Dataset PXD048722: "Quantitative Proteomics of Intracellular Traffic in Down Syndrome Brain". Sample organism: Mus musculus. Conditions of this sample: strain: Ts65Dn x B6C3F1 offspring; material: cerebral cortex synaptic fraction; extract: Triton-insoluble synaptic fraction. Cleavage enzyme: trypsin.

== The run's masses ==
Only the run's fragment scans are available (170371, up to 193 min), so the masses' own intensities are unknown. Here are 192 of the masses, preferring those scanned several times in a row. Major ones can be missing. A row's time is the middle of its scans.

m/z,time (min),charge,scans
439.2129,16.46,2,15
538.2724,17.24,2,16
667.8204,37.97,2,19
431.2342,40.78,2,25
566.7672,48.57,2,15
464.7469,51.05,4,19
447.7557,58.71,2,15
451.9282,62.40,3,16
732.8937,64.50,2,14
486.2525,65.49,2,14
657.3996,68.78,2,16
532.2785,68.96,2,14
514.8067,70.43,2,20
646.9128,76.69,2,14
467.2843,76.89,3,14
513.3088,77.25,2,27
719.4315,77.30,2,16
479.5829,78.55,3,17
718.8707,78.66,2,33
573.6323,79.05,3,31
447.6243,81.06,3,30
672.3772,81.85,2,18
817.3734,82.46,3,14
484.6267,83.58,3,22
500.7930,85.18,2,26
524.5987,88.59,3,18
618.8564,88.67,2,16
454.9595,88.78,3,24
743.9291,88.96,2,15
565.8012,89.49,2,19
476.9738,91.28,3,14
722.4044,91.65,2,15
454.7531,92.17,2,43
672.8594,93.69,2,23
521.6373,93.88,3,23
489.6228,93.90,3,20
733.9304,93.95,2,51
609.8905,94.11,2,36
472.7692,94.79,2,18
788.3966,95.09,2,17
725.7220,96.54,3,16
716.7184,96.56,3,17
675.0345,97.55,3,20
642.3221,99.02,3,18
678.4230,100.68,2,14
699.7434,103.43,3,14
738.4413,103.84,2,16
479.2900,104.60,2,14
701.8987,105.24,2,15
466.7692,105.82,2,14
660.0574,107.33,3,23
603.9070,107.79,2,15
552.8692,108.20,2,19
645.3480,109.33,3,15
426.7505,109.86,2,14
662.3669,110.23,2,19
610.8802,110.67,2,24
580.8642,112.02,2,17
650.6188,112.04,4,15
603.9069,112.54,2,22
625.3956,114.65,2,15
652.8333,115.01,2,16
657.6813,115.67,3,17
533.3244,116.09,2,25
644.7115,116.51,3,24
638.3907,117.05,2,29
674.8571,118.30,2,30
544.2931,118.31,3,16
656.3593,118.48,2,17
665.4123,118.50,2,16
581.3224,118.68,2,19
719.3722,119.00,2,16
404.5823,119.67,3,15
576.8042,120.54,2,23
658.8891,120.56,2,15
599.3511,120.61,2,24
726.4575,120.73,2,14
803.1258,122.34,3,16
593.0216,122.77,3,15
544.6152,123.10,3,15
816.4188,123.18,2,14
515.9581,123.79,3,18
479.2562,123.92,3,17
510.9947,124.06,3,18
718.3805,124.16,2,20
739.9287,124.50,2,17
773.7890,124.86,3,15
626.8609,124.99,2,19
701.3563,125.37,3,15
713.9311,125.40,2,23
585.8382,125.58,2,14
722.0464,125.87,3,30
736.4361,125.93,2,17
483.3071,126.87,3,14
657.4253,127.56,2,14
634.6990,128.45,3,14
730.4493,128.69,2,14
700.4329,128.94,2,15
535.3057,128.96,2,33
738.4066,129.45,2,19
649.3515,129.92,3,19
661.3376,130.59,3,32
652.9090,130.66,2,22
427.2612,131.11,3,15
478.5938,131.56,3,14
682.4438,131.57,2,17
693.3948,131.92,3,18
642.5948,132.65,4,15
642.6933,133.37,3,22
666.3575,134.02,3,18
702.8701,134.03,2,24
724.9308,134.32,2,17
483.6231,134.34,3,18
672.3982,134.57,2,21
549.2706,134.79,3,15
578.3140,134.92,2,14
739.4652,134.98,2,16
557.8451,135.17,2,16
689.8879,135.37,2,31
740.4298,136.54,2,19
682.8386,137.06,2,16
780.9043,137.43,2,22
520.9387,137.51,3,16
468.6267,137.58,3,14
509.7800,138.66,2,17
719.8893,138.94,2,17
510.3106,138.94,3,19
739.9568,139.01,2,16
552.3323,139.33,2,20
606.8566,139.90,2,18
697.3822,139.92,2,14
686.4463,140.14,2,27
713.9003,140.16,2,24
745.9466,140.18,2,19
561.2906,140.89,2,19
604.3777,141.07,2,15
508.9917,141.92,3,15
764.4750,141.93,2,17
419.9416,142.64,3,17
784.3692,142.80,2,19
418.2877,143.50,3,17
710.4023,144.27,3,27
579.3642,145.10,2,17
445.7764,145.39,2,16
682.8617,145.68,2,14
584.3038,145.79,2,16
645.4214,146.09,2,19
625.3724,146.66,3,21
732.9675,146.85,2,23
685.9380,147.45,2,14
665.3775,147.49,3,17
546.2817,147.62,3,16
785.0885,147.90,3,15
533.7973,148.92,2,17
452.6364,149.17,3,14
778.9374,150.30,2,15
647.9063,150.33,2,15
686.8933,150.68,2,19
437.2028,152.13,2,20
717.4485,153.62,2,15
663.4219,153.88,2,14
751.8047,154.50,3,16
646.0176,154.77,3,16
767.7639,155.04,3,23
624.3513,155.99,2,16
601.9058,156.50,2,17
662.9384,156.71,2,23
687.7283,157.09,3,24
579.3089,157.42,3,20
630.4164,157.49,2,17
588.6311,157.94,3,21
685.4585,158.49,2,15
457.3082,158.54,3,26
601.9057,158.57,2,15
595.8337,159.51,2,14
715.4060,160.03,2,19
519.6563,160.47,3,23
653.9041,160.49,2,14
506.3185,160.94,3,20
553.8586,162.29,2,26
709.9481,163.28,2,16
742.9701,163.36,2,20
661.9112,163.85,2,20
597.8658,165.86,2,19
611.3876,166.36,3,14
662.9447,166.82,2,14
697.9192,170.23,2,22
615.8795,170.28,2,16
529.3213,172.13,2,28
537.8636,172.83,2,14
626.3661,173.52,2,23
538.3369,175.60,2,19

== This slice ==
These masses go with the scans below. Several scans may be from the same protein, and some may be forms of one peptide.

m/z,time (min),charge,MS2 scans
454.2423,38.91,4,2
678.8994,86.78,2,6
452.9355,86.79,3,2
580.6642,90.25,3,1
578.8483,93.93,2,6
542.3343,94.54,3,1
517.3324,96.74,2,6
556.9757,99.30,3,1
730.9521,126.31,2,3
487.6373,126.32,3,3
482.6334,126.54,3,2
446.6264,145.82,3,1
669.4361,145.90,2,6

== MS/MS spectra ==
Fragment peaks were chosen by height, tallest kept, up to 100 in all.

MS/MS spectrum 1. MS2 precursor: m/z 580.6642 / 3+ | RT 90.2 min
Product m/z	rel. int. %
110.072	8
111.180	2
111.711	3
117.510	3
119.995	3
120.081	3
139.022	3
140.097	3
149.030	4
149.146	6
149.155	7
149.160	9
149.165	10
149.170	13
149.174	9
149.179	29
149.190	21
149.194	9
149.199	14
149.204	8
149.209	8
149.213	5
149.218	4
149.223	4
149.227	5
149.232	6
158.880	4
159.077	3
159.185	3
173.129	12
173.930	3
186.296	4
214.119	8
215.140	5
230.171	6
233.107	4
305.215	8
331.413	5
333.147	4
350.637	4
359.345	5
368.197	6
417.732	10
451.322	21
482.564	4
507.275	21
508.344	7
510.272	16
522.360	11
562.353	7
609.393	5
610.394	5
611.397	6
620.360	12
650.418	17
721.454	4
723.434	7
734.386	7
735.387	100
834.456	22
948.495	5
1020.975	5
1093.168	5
Ions assigned:
451.32 y_1
522.36 y_2
650.42 y_4
721.45 y_5
507.28 b_2
620.36 b_3
735.39 b_4
834.46 b_5
948.50 b_6
562.35 y_3-NH3
214.12 int. AAA
305.22 intact tag
Sequences that fit:
1. [+304.2071]-SDIDVNAAAGAK[+304.2071], probability 0.99

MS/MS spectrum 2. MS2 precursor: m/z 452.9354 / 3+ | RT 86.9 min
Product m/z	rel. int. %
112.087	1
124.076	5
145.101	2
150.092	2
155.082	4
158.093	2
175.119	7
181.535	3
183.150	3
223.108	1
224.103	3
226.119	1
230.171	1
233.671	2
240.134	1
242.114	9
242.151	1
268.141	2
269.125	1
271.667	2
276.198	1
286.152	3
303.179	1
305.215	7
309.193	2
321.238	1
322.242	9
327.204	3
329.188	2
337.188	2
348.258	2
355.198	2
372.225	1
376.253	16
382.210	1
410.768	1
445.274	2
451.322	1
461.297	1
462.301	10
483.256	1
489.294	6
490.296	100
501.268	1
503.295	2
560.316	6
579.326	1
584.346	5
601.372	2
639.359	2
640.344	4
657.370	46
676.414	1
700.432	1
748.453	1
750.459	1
Ions assigned:
175.12 y_1
303.18 y_2
503.30 y_4
560.32 y_5
657.37 y_6
329.19 y_6++
376.25 b_1
490.30 b_2
700.43 b_4
158.09 y_1-NH3
286.15 y_2-NH3
639.36 y_6-H2O
640.34 y_6-NH3
348.26 a_1
462.30 a_2
155.08 int. PG
224.10 int. PGS-H2O
242.11 int. PGS
242.15 int. LQ
355.20 int. LPGS
483.26 int. PGSLQ
112.09 imm R-NH3
305.22 intact tag
Sequences that fit:
1. [+304.2071]-ANPLPGSLQR, probability 0.99

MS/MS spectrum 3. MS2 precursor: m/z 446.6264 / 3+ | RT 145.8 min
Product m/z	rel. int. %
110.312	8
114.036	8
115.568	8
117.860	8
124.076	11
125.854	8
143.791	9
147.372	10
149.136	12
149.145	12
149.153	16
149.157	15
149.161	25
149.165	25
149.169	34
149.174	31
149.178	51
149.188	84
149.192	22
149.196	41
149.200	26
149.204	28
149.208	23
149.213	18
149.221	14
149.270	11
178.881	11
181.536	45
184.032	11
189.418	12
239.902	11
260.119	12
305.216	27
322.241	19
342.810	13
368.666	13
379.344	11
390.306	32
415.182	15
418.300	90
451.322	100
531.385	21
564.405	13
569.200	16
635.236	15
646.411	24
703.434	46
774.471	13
Ions assigned:
451.32 y_1
564.41 y_2
418.30 b_1
531.39 b_2
646.41 b_3
703.43 b_4
774.47 b_5
390.31 a_1
305.22 intact tag
Sequences that fit:
1. [+304.2071]-LLDGALK[+304.2071], probability 0.98

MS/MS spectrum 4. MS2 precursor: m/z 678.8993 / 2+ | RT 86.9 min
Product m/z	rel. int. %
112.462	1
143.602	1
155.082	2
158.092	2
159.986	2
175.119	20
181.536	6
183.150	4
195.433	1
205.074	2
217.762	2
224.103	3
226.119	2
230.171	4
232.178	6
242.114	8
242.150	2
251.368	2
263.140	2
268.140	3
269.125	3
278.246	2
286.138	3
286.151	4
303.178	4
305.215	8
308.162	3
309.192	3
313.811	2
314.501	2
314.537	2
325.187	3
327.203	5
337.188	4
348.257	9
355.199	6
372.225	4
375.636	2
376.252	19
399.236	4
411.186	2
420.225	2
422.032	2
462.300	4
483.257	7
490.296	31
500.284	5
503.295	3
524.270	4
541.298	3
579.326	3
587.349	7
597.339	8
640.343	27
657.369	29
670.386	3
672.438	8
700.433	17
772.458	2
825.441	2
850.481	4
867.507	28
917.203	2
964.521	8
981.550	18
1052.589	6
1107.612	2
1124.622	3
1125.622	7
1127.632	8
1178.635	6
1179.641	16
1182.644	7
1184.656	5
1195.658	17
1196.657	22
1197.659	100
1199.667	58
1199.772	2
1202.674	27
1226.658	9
Same neutral mass as scan 2, in a different charge state and at about the same time. Recurring here: that scan's b_1, b_2, b_4, y_1, y_2, y_4 and y_6.
Ions assigned:
175.12 y_1
303.18 y_2
503.30 y_4
657.37 y_6
867.51 y_8
981.55 y_9
376.25 b_1
490.30 b_2
587.35 b_3
700.43 b_4
158.09 y_1-NH3
286.15 y_2-NH3
399.24 y_3-NH3
640.34 y_6-NH3
850.48 y_8-NH3
964.52 y_9-NH3
348.26 a_1
462.30 a_2
672.44 a_4
670.39 precursor-NH3++
224.10 int. PGS-H2O
242.11 int. PGS
325.19 int. NPL
355.20 int. LPGS
483.26 int. PGSLQ
305.22 intact tag
Sequences that fit:
1. [+304.2071]-ANPLPGSLQR, probability 0.99

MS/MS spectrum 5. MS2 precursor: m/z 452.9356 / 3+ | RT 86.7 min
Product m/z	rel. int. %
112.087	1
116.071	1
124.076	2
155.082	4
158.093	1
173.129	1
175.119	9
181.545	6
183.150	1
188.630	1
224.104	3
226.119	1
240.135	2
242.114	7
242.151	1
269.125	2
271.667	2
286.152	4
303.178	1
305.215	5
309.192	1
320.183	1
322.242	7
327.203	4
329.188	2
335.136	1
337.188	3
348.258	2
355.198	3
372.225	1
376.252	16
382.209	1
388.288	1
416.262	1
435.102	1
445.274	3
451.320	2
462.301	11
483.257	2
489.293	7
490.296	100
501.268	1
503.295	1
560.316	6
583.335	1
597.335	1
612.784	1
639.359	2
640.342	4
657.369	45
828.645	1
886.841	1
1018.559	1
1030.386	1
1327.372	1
The same precursor as scan 2 and at about the same time. Recurring here: scan 2's b_1, b_2, y_1, y_2, y_4, y_5, y_6 and y_6++.
Ions assigned:
175.12 y_1
303.18 y_2
416.26 y_3
503.30 y_4
560.32 y_5
657.37 y_6
329.19 y_6++
376.25 b_1
490.30 b_2
158.09 y_1-NH3
286.15 y_2-NH3
639.36 y_6-H2O
640.34 y_6-NH3
320.18 y_6-H2O++
348.26 a_1
462.30 a_2
155.08 int. PG
224.10 int. PGS-H2O
242.11 int. PGS
242.15 int. LQ
355.20 int. LPGS
483.26 int. PGSLQ
112.09 imm R-NH3
305.22 intact tag
Sequences that fit:
1. [+304.2071]-ANPLPGSLQR, probability 0.99

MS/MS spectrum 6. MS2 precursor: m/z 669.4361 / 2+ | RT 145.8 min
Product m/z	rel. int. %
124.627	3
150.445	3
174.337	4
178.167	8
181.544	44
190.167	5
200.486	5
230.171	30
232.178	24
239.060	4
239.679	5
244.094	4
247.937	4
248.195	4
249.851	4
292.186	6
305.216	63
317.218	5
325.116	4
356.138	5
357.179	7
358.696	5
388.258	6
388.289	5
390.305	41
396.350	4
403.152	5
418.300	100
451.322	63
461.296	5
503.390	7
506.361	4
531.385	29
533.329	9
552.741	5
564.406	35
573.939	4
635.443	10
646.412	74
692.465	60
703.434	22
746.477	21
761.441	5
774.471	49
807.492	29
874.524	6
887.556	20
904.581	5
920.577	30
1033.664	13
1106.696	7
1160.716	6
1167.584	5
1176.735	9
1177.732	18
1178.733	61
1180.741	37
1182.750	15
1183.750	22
Same neutral mass as scan 3, at another charge and at about the same time. Shared peaks include scan 3's b_1, b_2, b_3, b_4, b_5, y_1 and y_2.
Ions assigned:
451.32 y_1
564.41 y_2
635.44 y_3
692.47 y_4
807.49 y_5
920.58 y_6
418.30 b_1
531.39 b_2
646.41 b_3
703.43 b_4
774.47 b_5
887.56 b_6
390.31 a_1
503.39 a_2
746.48 a_5
244.09 int. DGA
357.18 int. LDGA
305.22 intact tag
Sequences that fit:
1. [+304.2071]-LLDGALK[+304.2071], probability 0.99

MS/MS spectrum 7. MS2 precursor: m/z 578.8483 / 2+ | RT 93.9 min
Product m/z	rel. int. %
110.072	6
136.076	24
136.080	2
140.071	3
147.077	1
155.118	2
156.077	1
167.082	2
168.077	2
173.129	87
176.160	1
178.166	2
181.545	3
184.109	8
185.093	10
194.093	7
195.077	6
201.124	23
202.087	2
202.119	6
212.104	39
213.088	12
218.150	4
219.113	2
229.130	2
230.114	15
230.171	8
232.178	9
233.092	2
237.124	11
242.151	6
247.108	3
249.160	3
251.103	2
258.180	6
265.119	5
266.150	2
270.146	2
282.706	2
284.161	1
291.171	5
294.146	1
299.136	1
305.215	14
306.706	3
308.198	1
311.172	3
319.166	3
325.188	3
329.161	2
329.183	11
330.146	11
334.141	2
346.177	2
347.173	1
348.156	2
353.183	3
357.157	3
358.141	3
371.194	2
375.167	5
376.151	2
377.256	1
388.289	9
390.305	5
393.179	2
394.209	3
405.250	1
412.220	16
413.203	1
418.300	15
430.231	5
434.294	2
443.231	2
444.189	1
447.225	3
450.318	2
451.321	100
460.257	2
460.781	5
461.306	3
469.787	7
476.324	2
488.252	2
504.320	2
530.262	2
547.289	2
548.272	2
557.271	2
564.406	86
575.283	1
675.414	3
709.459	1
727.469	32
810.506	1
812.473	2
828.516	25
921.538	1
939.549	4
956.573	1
Ions assigned:
451.32 y_1
564.41 y_2
727.47 y_3
828.52 y_4
956.57 y_5
201.12 b_2
329.18 b_3
430.23 b_4
434.29 y_1-NH3
709.46 y_3-H2O
810.51 y_4-H2O
939.55 y_5-NH3
469.79 y_5-H2O++
311.17 b_3-H2O
412.22 b_4-H2O
413.20 b_4-NH3
575.28 b_5-H2O
173.13 a_2
202.12 int. QT-CO
212.10 int. QT-H2O
230.11 int. QT
237.12 int. TY-CO
242.15 int. LQ
247.11 int. TY-H2O
265.12 int. TY
375.17 int. QTY-H2O
393.18 int. QTY
136.08 imm Y
305.22 intact tag
Sequences that fit:
1. SLQTYLK[+304.2071], probability 0.98

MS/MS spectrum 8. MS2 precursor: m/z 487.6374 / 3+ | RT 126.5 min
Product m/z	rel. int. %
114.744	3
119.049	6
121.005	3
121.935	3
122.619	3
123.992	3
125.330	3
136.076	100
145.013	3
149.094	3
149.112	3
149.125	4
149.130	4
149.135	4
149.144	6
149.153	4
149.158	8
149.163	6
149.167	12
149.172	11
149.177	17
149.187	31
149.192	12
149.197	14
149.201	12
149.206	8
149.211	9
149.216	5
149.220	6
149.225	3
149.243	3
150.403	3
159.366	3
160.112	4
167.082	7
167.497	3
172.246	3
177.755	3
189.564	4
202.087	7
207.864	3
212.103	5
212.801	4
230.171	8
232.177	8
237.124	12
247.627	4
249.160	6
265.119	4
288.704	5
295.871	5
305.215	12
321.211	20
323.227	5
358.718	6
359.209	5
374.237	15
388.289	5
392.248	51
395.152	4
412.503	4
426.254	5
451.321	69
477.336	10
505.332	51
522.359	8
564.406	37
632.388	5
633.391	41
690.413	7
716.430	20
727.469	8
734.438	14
Compared with scan 7, the neutral mass is about 304.21 Da heavier. Recurring here: scan 7's y_1, y_2 and y_3. Shifted by that mass: that scan's b_2 to 505.33, b_3 to 633.39, b_4 to 734.44.
Ions assigned:
451.32 y_1
564.41 y_2
727.47 y_3
392.25 b_1
505.33 b_2
633.39 b_3
734.44 b_4
716.43 b_4-H2O
477.34 a_2
237.12 int. TY-CO
265.12 int. TY
136.08 imm Y
305.22 intact tag
Sequences that fit:
1. [+304.2071]-SLQTYLK[+304.2071], probability 0.98

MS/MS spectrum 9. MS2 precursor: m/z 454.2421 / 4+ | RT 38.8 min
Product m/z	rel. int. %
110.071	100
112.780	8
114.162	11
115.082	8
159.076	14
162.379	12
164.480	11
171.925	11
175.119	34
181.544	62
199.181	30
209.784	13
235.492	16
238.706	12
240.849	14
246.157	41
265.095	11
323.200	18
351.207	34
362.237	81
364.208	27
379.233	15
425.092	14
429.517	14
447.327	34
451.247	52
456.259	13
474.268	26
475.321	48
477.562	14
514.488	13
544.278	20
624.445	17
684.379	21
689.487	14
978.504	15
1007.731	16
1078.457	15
Ions assigned:
175.12 y_1
246.16 y_2
474.27 y_4
351.21 y_6++
451.25 y_8++
544.28 y_10++
362.24 b_1
475.32 b_2
364.21 b_4++
456.26 y_4-H2O
684.38 y_6-NH3
447.33 a_2
110.07 imm H
Sequences that fit:
1. [+304.2071]-GIHDADAEARVEAR, probability 0.99

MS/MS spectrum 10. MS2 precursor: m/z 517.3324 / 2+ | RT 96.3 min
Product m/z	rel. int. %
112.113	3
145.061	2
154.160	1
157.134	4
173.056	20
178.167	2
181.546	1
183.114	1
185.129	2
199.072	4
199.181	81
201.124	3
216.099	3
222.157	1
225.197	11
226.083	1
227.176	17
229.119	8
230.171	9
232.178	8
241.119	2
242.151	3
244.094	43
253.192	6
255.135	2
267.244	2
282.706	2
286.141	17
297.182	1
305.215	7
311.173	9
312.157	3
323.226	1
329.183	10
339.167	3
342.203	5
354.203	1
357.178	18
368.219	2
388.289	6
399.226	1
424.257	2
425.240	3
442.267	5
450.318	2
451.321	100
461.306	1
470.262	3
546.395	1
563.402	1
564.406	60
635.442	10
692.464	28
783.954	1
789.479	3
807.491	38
Compared with scan 3, this peptide measures about 304.21 Da lighter. Recurring here: that scan's y_1 and y_2. Moved by the same mass: scan 3's b_2 to 227.18, b_3 to 342.20, b_4 to 399.23, b_5 to 470.26.
Ions assigned:
451.32 y_1
564.41 y_2
635.44 y_3
692.46 y_4
807.49 y_5
227.18 b_2
342.20 b_3
399.23 b_4
470.26 b_5
546.40 y_2-H2O
789.48 y_5-H2O
199.18 a_2
442.27 a_5
145.06 int. DG-CO
157.13 int. AL-CO
173.06 int. DG
185.13 int. AL
201.12 int. LD-CO
229.12 int. LD
242.15 int. GAL
244.09 int. DGA
286.14 int. LDG
357.18 int. LDGA
305.22 intact tag
Sequences that fit:
1. LLDGALK[+304.2071], probability 0.98

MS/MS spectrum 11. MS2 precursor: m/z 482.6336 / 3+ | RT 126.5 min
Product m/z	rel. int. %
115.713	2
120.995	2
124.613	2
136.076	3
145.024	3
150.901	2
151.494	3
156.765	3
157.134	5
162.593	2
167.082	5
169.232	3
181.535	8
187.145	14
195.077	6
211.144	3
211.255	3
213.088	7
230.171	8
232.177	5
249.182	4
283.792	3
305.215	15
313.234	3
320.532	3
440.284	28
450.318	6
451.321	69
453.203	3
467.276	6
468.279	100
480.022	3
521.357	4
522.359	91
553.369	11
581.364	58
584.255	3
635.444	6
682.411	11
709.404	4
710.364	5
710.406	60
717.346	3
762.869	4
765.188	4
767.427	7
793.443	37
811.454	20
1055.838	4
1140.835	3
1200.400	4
Ions assigned:
451.32 y_1
522.36 y_2
635.44 y_3
468.28 b_1
581.36 b_2
710.41 b_3
811.45 b_4
793.44 b_4-H2O
440.28 a_1
553.37 a_2
682.41 a_3
136.08 imm Y
305.22 intact tag
Sequences that fit:
1. [+304.2071]-YIETLAK[+304.2071], probability 0.99

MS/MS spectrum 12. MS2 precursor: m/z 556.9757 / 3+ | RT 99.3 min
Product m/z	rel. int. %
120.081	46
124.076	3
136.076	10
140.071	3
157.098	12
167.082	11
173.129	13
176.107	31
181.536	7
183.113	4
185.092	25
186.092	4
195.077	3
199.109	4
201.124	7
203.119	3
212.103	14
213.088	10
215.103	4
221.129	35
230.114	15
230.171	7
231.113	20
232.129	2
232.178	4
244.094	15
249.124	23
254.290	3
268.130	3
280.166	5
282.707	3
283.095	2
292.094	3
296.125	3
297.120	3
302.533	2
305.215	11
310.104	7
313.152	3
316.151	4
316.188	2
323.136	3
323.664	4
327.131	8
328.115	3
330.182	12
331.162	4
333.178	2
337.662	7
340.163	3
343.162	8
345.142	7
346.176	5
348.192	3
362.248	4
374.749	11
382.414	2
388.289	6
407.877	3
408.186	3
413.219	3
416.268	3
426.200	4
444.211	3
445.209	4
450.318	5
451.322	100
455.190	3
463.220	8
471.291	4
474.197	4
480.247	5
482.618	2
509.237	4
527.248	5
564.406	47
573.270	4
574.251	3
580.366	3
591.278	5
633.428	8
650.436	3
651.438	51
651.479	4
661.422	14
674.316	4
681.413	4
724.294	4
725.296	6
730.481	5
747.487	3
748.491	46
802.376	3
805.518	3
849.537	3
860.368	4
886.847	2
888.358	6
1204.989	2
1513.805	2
Ions assigned:
451.32 y_1
564.41 y_2
282.71 y_2++
651.44 y_3
748.49 y_4
374.75 y_4++
849.54 y_5
249.12 b_2
348.19 b_3
463.22 b_4
591.28 b_5
633.43 y_3-H2O
730.48 y_4-H2O
416.27 y_5-H2O++
231.11 b_2-H2O
330.18 b_3-H2O
445.21 b_4-H2O
573.27 b_5-H2O
574.25 b_5-NH3
674.32 b_6-H2O
802.38 b_7-H2O
221.13 a_2
157.10 int. PS-CO
167.08 int. PS-H2O
173.13 int. TV-CO
183.11 int. TV-H2O
185.09 int. PS
199.11 int. TP
201.12 int. TV
212.10 int. QT-H2O
215.10 int. VD
230.11 int. QT
244.09 int. DQ
313.15 int. TQT-H2O
316.15 int. TVD
327.13 int. DQT-H2O
331.16 int. TQT
343.16 int. VDQ
345.14 int. DQT
444.21 int. TVDQ
120.08 imm F
305.22 intact tag
Sequences that fit:
1. FTVDQTQTPSLK[+304.2071], probability 0.99

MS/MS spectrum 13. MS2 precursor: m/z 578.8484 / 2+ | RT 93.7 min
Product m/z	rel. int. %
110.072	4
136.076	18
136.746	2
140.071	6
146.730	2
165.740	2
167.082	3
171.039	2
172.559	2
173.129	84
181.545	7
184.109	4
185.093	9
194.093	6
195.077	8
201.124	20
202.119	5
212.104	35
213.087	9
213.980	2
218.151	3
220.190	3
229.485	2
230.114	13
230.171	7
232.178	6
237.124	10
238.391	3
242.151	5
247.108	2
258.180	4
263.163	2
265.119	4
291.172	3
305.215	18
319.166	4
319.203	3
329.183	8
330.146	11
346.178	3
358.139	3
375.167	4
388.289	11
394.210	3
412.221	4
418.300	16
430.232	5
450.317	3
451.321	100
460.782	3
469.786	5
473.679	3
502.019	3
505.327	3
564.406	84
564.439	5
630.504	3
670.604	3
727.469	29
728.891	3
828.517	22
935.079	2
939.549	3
Same precursor as scan 7 and at about the same time. The peaks in common include that scan's b_2, b_3, b_4, y_1, y_2, y_3 and y_4.
Ions assigned:
451.32 y_1
564.41 y_2
727.47 y_3
828.52 y_4
201.12 b_2
329.18 b_3
430.23 b_4
939.55 y_5-NH3
469.79 y_5-H2O++
412.22 b_4-H2O
173.13 a_2
202.12 int. QT-CO
212.10 int. QT-H2O
230.11 int. QT
237.12 int. TY-CO
242.15 int. LQ
247.11 int. TY-H2O
265.12 int. TY
136.08 imm Y
305.22 intact tag
Sequences that fit:
1. SLQTYLK[+304.2071], probability 0.95

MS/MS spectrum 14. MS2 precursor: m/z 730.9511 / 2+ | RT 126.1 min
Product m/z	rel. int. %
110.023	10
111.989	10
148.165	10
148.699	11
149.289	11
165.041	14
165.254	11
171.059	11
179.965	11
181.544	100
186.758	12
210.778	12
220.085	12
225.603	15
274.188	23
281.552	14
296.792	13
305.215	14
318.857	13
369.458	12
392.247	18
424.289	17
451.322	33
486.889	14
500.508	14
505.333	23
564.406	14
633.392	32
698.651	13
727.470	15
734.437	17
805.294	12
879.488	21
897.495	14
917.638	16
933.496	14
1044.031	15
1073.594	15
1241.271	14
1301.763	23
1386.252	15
The same neutral mass as scan 8, in a different charge state and at about the same time. Shared peaks include scan 8's b_1, b_2, b_3, b_4, y_1, y_2 and y_3.
Ions assigned:
451.32 y_1
564.41 y_2
727.47 y_3
392.25 b_1
505.33 b_2
633.39 b_3
734.44 b_4
897.50 b_5
879.49 b_5-H2O
305.22 intact tag
Sequences that fit:
1. [+304.2071]-SLQTYLK[+304.2071], probability 0.99

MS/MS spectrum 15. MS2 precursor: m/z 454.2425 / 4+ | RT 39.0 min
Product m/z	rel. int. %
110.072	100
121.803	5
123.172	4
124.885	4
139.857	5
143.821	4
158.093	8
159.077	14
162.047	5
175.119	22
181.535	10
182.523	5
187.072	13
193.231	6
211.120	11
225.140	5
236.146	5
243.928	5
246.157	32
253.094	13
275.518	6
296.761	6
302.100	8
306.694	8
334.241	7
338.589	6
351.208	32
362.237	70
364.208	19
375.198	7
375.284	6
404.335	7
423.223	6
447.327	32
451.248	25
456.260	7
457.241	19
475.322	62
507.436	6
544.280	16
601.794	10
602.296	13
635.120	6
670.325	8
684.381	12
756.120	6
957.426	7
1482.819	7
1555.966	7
The same precursor as scan 9 and at about the same time. The peaks in common include that scan's b_1, b_2, b_4++, y_1, y_2, y_6++, y_8++ and y_10++.
Ions assigned:
175.12 y_1
246.16 y_2
375.20 y_3
351.21 y_6++
451.25 y_8++
544.28 y_10++
601.79 y_11++
670.33 y_12++
362.24 b_1
475.32 b_2
306.69 b_3++
364.21 b_4++
457.24 b_6++
158.09 y_1-NH3
456.26 y_4-H2O
684.38 y_6-NH3
334.24 a_1
447.33 a_2
159.08 int. DA-CO
187.07 int. DA
253.09 int. HD
302.10 int. DAD
110.07 imm H
602.30 y_11++ iso1
Sequences that fit:
1. [+304.2071]-GIHDADAEARVEAR, probability 0.99

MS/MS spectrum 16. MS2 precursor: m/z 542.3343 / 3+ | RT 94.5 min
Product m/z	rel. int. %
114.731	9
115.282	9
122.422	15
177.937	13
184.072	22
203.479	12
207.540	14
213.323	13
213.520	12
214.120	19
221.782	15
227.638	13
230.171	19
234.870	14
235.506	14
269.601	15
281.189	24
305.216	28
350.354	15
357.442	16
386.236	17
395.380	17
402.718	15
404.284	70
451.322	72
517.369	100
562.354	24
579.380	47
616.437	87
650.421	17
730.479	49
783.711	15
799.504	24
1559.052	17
Ions assigned:
451.32 y_1
579.38 y_2
650.42 y_3
404.28 b_1
517.37 b_2
616.44 b_3
730.48 b_4
562.35 y_2-NH3
799.50 b_5-H2O
214.12 int. VN
305.22 intact tag
Sequences that fit:
1. [+304.2071]-VLVNSASAQK[+304.2071], probability 0.99

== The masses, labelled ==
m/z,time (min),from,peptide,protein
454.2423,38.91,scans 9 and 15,[+304.2071]-GIHDADAEARVEAR,Clasp2
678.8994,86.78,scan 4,[+304.2071]-ANPLPGSLQR,Clasp2
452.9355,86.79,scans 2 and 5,[+304.2071]-ANPLPGSLQR,Clasp2
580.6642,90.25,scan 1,[+304.2071]-SDIDVNAAAGAK[+304.2071],Clasp2
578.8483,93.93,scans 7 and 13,SLQTYLK[+304.2071],Clasp2
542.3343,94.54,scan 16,[+304.2071]-VLVNSASAQK[+304.2071],Clasp2
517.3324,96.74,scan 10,LLDGALK[+304.2071],Clasp2
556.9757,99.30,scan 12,FTVDQTQTPSLK[+304.2071],Clasp2
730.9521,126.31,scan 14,[+304.2071]-SLQTYLK[+304.2071],Clasp2
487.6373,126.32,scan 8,[+304.2071]-SLQTYLK[+304.2071],Clasp2
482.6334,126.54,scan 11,[+304.2071]-YIETLAK[+304.2071],Clasp2
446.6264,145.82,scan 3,[+304.2071]-LLDGALK[+304.2071],Clasp2
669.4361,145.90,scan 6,[+304.2071]-LLDGALK[+304.2071],Clasp2

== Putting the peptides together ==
- Scans 1, 2, 3, 4, 5, 6, 7, 8, 9, 10, 11, 12, 13, 14, 15 and 16: 8 peptides of CLIP-associating protein 2 (Clasp2, Q8BRT1). These scans cover residues 142-148, 268-281, 309-315, 364-373, 376-387, 489-498, 772-783 and 791-797 of its 1286 residues.